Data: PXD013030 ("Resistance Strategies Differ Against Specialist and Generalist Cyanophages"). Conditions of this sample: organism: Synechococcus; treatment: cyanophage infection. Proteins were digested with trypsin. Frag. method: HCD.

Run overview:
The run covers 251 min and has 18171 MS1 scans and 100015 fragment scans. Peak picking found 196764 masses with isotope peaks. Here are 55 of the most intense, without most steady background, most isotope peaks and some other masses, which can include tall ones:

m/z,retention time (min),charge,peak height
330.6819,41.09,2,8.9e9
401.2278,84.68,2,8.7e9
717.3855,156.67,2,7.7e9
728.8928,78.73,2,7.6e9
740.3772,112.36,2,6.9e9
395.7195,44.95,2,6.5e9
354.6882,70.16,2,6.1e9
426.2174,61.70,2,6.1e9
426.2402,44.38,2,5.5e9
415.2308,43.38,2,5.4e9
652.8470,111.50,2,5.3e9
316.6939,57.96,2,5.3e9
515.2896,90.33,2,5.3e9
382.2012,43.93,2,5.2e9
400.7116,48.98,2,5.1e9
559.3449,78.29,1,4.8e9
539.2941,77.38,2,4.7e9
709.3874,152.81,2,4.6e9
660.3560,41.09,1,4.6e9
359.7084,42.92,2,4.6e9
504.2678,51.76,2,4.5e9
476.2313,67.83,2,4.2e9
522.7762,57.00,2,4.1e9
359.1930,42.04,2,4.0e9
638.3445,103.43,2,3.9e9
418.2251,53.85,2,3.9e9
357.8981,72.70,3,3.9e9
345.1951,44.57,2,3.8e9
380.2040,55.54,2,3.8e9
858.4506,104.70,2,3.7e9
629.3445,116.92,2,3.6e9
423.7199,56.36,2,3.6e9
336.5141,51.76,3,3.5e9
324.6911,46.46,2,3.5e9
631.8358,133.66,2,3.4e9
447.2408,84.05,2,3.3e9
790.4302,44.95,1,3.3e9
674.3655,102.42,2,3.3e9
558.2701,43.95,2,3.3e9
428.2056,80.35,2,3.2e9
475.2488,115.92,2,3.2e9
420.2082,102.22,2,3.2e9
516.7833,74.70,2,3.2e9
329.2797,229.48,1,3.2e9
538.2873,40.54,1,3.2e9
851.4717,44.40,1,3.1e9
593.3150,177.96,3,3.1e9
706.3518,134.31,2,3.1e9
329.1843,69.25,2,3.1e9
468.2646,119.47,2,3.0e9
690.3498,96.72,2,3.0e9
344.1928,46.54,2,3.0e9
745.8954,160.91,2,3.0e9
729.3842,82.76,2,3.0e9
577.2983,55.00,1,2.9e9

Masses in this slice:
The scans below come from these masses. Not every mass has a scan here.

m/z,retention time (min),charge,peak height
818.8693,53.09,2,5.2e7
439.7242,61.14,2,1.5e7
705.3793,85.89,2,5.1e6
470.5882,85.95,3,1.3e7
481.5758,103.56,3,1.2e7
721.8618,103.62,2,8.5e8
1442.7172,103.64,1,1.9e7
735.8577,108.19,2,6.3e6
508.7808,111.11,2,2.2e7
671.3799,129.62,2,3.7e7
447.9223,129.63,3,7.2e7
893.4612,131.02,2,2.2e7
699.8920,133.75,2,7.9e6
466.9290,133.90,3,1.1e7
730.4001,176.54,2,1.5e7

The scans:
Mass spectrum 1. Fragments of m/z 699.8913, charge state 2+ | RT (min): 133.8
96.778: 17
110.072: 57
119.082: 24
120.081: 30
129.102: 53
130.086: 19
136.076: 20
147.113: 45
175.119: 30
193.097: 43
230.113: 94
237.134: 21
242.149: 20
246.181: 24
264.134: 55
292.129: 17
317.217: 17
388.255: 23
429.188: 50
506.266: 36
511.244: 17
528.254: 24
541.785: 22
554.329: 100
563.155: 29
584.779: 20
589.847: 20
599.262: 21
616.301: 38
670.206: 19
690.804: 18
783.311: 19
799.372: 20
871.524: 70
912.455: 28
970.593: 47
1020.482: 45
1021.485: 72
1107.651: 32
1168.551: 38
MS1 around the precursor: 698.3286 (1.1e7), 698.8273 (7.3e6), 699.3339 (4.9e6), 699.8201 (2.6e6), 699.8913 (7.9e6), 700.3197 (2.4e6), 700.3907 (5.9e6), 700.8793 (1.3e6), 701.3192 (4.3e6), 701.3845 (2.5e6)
Peak labels: 110.072 (Imm-H) | 129.102 (y1-H2O) | 130.086 (y1-NH3) | 136.076 (Imm-Y) | 147.113 (y1) | 193.097 (a1) | 237.134 (int HV) | 242.149 (int VAA) | 246.181 (y2) | 264.134 (a2) | 292.129 (b2) | 317.217 (y3) | 388.255 (y4) | 429.188 (b3) | 506.266 (b9²⁺) | 528.254 (b4) | 541.785 (b10²⁺) | 554.329 (y11²⁺) | 589.847 (y12²⁺) | 799.372 (b7) | 871.524 (y9) | 912.455 (b8) | 970.593 (y10) | 1107.651 (y11)
Peptide: (cam)-YAHVGDVIVAAVK
Certainty: 0.85

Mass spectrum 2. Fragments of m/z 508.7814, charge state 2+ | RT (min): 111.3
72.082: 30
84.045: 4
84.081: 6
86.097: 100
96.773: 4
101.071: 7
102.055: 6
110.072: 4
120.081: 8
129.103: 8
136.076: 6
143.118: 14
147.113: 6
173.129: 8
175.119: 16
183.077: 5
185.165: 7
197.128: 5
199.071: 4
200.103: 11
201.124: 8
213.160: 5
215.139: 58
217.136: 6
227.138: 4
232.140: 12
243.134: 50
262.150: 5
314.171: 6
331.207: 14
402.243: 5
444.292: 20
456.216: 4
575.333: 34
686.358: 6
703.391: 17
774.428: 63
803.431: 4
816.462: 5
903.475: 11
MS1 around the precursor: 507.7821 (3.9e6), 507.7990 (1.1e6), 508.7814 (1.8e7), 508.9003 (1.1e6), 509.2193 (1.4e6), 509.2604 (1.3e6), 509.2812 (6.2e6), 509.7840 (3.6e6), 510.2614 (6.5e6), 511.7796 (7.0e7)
Peak labels: 72.082 (Imm-V) | 84.045 (Imm-E-H2O) | 86.097 (Imm-L/I) | 101.071 (Imm-Q) | 102.055 (Imm-E) | 175.119 (y1) | 185.165 (int LV-CO) | 200.103 (int AQ) | 213.160 (int LV) | 215.139 (a2) | 232.140 (y2) | 243.134 (b2) | 314.171 (b3) | 331.207 (y3) | 444.292 (y4) | 575.333 (y5) | 686.358 (b6) | 703.391 (y6) | 774.428 (y7) | 903.475 (y8)
Peptide: LEAQMLVGR
Certainty: 0.99

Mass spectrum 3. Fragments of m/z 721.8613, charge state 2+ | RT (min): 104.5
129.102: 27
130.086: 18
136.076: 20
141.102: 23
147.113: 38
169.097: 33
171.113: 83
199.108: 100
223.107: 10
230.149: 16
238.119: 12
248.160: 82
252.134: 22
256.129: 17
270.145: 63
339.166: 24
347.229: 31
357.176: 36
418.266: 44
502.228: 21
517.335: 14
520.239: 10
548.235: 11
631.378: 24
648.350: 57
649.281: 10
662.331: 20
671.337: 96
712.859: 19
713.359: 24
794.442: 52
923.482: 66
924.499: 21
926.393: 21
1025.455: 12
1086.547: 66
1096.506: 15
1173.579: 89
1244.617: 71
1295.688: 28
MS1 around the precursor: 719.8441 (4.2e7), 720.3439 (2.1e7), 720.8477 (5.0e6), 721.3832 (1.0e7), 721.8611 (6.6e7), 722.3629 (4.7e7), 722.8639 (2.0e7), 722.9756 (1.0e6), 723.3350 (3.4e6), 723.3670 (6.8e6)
Peak labels: 129.102 (y1-H2O) | 130.086 (y1-NH3) | 136.076 (Imm-Y) | 141.102 (int PA-CO) | 147.113 (y1) | 169.097 (int PA) | 171.113 (a2) | 199.108 (b2) | 230.149 (y2-H2O) | 238.119 (int PAS-H2O) | 248.160 (y2) | 252.134 (b3-H2O) | 256.129 (int PAS) | 270.145 (b3) | 339.166 (b4-H2O) | 347.229 (y3) | 357.176 (b4) | 418.266 (y4) | 502.228 (b5-H2O) | 517.335 (y5) | 520.239 (b5) | 548.235 (int PASYE) | 631.378 (y6) | 649.281 (b6) | 662.331 (y12-H2O²⁺) | 671.337 (y12²⁺) | 712.859 (precursor-H2O²⁺) | 713.359 (precursor-H2O²⁺ isotope) | 794.442 (y7) | 923.482 (y8) | 926.393 (b8) | 1025.455 (b9) | 1086.547 (y9) | 1173.579 (y10) | 1244.617 (y11)
Peptide: TPASYEYNVAVTK
Certainty: 0.99

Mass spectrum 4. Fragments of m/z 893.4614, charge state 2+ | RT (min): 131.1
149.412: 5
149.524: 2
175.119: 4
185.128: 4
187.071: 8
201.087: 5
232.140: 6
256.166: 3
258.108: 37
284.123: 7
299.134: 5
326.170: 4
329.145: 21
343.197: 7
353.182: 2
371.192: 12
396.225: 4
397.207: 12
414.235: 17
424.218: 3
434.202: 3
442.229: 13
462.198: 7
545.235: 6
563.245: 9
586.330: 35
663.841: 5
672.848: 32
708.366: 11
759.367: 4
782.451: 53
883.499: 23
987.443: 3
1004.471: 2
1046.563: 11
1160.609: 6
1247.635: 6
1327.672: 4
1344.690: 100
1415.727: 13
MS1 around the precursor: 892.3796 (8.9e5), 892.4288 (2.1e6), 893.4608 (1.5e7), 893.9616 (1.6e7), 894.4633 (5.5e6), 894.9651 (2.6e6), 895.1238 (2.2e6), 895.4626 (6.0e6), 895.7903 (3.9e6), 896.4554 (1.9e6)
Peak labels: 175.119 (y1) | 185.128 (int AL) | 187.071 (b2) | 201.087 (int EA) | 232.140 (y2) | 256.166 (int ALA) | 258.108 (b3) | 299.134 (int PSN) | 343.197 (a4) | 353.182 (b4-H2O) | 371.192 (b4) | 414.235 (a5) | 424.218 (b5-H2O) | 442.229 (b5) | 462.198 (int PSNY) | 563.245 (int PSNYT) | 586.330 (y6) | 663.841 (y13-H2O²⁺) | 672.848 (y13²⁺) | 708.366 (y14²⁺) | 782.451 (y8) | 883.499 (y9) | 987.443 (b10-NH3) | 1004.471 (b10) | 1046.563 (y10) | 1160.609 (y11) | 1247.635 (y12) | 1327.672 (y13-NH3) | 1344.690 (y13) | 1415.727 (y14)
Peptide: GEALAPSNYTPVPSAVGR
Certainty: 0.99

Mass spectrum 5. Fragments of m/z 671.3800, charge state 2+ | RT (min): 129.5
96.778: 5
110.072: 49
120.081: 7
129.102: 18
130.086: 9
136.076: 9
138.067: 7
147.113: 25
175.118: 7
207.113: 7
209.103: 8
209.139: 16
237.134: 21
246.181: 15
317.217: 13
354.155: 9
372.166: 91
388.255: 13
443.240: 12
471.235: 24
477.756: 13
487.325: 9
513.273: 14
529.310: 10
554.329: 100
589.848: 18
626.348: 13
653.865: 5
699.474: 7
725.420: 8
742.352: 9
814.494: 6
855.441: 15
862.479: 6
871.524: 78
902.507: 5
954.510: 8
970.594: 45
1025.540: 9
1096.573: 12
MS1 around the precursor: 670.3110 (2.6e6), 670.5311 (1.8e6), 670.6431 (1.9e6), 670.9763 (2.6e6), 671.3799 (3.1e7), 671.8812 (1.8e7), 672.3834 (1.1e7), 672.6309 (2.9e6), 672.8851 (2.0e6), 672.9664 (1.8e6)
Relative to scan 1, this peptide measures about 57.02 Da lighter. Recurring here: scan 1's y1, y2, y3, y4, y9, y10, y11²⁺ and y12²⁺. Shifted by that mass, divided by the ion's charge: scan 1's b3 to 372.166, b4 to 471.235, b7 to 742.352, b8 to 855.441, b9²⁺ to 477.756.
Peak labels: 110.072 (Imm-H) | 129.102 (y1-H2O) | 130.086 (y1-NH3) | 136.076 (Imm-Y) | 147.113 (y1) | 207.113 (a2) | 209.103 (int AH) | 209.139 (int HV-CO) | 237.134 (int HV) | 246.181 (y2) | 317.217 (y3) | 354.155 (b3-H2O) | 372.166 (b3) | 388.255 (y4) | 443.240 (a4) | 471.235 (b4) | 477.756 (b9²⁺) | 487.325 (y5) | 513.273 (b10²⁺) | 554.329 (y11²⁺) | 589.848 (y12²⁺) | 699.474 (y7) | 742.352 (b7) | 855.441 (b8) | 871.524 (y9) | 954.510 (b9) | 970.594 (y10) | 1025.540 (b10) | 1096.573 (b11)
Peptide: YAHVGDVIVAAVK
Certainty: 0.99

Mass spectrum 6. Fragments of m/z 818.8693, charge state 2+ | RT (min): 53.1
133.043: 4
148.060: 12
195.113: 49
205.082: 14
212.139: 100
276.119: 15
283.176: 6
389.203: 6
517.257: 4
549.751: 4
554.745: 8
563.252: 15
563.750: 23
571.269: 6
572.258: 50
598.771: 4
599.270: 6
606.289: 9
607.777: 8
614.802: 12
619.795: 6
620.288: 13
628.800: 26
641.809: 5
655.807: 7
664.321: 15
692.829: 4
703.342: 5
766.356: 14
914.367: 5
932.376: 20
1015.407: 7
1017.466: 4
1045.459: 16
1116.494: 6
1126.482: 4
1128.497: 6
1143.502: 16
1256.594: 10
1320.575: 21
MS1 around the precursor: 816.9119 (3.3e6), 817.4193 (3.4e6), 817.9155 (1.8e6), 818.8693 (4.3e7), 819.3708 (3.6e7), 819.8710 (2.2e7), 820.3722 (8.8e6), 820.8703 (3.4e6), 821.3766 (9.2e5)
Peak labels: no ion series assigned
Peptide: unassigned

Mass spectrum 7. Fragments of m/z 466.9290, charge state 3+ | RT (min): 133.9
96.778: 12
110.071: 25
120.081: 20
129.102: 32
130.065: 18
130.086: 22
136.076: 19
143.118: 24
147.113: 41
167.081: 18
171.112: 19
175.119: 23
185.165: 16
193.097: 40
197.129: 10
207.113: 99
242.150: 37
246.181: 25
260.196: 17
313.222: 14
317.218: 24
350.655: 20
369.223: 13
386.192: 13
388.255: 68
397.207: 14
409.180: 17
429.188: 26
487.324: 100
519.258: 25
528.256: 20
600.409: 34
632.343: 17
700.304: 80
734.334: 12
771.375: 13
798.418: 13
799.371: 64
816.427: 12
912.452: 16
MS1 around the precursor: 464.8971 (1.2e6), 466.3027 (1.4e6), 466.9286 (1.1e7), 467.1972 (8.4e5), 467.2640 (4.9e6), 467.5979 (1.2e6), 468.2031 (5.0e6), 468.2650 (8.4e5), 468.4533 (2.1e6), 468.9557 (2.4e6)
Peak labels: 110.071 (Imm-H) | 129.102 (y1-H2O) | 130.086 (y1-NH3) | 136.076 (Imm-Y) | 143.118 (int VA-CO) | 147.113 (y1) | 171.112 (int VA) | 193.097 (a1) | 242.150 (int VAA) | 246.181 (y2) | 317.218 (y3) | 350.655 (b6²⁺) | 388.255 (y4) | 409.180 (int HVGD) | 429.188 (b3) | 487.324 (y5) | 528.256 (b4) | 600.409 (y6) | 700.304 (b6) | 771.375 (a7) | 799.371 (b7) | 912.452 (b8)
Peptide: (cam)-YAHVGDVIVAAVK
Certainty: 0.50
Alternative assignments: YAH(cam)VGDVIVAAVK (prob. 0.20)
Too few site-determining ions to place the modification firmly.

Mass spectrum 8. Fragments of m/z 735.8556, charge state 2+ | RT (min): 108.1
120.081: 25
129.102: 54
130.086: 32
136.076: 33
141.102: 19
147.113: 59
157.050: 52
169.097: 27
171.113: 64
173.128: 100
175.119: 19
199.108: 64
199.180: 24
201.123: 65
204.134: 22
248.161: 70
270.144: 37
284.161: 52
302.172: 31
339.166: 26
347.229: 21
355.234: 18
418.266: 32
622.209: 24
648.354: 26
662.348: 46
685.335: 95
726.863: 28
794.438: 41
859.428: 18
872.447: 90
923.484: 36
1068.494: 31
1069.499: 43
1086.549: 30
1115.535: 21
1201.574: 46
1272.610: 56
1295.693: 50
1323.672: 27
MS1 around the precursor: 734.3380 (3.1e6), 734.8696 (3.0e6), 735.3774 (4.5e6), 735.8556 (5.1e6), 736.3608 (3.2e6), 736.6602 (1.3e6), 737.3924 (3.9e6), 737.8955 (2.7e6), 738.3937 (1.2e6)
Against scan 3, the neutral mass is about 27.99 Da heavier. Recurring here: scan 3's b3, y1, y2, y3, y4, y7, y8 and y9. Moved by the same mass, divided by the ion's charge: that scan's y10 to 1201.574, y11 to 1272.610, y12²⁺ to 685.335.
Peak labels: 129.102 (y1-H2O) | 130.086 (y1-NH3) | 136.076 (Imm-Y) | 141.102 (int PA-CO) | 147.113 (y1) | 169.097 (int PA) | 171.113 (a2) | 173.128 (int VT-CO) | 199.108 (b2) | 201.123 (int VT) | 248.161 (y2) | 270.144 (b3) | 347.229 (y3) | 418.266 (y4) | 685.335 (y12²⁺) | 794.438 (y7) | 923.484 (y8) | 1086.549 (y9) | 1201.574 (y10) | 1272.610 (y11)
Peptide: TPAS(fo)YEYNVAVTK
Certainty: 0.90

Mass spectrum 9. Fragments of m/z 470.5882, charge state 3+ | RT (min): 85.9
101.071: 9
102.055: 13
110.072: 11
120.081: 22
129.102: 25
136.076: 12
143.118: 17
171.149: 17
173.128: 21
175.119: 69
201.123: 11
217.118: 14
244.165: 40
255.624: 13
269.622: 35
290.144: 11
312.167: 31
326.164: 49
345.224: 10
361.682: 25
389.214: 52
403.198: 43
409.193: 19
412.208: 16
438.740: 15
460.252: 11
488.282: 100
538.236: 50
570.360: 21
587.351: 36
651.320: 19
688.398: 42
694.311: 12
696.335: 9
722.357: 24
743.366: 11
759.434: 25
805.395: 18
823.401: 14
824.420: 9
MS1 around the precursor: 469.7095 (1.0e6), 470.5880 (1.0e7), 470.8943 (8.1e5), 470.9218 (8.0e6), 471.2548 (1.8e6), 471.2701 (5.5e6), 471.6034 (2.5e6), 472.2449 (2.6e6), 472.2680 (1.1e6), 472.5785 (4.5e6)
Peak labels: 102.055 (Imm-E) | 110.072 (Imm-H) | 173.128 (int TV-CO) | 175.119 (y1) | 201.123 (int TV) | 269.622 (b4²⁺) | 290.144 (y2) | 326.164 (b5²⁺) | 361.682 (b6²⁺) | 389.214 (y3) | 403.198 (b7-H2O²⁺) | 409.193 (b3) | 412.208 (b7²⁺) | 488.282 (y4) | 538.236 (b4) | 587.351 (y5) | 651.320 (b5) | 688.398 (y6) | 722.357 (b6) | 759.434 (y7) | 805.395 (b7-H2O) | 823.401 (b7)
Peptide: DRHELATVVVDR
Certainty: 0.99

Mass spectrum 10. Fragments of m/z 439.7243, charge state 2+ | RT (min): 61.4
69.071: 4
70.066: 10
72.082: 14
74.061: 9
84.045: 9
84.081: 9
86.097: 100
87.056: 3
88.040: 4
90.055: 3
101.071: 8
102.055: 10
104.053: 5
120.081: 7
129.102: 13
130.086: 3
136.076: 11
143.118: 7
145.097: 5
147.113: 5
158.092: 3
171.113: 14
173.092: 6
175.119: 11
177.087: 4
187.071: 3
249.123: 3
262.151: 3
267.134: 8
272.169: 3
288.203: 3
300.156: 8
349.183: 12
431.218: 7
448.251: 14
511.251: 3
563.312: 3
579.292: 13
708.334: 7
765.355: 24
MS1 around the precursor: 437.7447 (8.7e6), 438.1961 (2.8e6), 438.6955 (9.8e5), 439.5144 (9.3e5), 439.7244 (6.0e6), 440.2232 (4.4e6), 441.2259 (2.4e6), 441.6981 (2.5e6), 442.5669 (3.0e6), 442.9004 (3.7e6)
Peak labels: 72.082 (Imm-V) | 84.045 (Imm-E-H2O) | 86.097 (Imm-L/I) | 102.055 (Imm-E) | 104.053 (Imm-M) | 143.118 (a2) | 158.092 (y1-NH3) | 171.113 (b2) | 175.119 (y1) | 187.071 (int GE) | 262.151 (y2) | 300.156 (b3) | 349.183 (y3) | 448.251 (y4) | 579.292 (y5) | 708.334 (y6) | 765.355 (y7)
Peptide: IGEMVSSR
Certainty: 0.99

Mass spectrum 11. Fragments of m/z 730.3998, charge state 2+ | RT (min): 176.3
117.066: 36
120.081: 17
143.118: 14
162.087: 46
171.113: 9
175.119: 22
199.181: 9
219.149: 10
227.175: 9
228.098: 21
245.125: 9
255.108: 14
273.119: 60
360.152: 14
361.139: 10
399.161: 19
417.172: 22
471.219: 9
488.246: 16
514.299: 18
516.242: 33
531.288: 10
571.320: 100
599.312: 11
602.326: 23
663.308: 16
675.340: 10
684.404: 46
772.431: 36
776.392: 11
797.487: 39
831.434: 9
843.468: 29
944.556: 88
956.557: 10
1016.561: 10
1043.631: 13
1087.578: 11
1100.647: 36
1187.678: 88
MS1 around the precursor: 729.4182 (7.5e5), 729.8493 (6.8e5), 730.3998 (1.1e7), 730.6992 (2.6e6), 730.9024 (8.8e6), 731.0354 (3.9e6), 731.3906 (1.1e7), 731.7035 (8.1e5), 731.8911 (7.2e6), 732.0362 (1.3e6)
Peak labels: 117.066 (a1) | 120.081 (Imm-F) | 143.118 (int IG-CO) | 171.113 (int IG) | 175.119 (y1) | 199.181 (int LI-CO) | 227.175 (int LI) | 245.125 (a2) | 255.108 (b2-H2O) | 273.119 (b2) | 360.152 (b3) | 399.161 (b4-H2O) | 417.172 (b4) | 488.246 (a5) | 514.299 (y4) | 516.242 (b5) | 571.320 (y5) | 663.308 (b6) | 684.404 (y6) | 776.392 (b7) | 797.487 (y7) | 944.556 (y8) | 1043.631 (y9) | 1100.647 (y10) | 1187.678 (y11)
Peptide: (cam)-SQSGVFLIGPLER
Certainty: 0.70

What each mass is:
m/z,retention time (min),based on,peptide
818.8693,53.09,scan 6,unlabelled
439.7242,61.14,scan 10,IGEMVSSR
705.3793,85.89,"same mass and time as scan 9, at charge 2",DRHELATVVVDR
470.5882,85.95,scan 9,DRHELATVVVDR
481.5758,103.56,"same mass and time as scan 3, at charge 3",TPASYEYNVAVTK
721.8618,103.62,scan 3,TPASYEYNVAVTK
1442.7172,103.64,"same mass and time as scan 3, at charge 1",TPASYEYNVAVTK
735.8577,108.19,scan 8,TPAS(fo)YEYNVAVTK
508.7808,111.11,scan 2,LEAQMLVGR
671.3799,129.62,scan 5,YAHVGDVIVAAVK
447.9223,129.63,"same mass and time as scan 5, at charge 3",YAHVGDVIVAAVK
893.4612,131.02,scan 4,GEALAPSNYTPVPSAVGR
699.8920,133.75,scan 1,(cam)-YAHVGDVIVAAVK
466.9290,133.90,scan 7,(cam)-YAHVGDVIVAAVK (only a guess)
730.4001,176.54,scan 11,(cam)-SQSGVFLIGPLER (uncertain)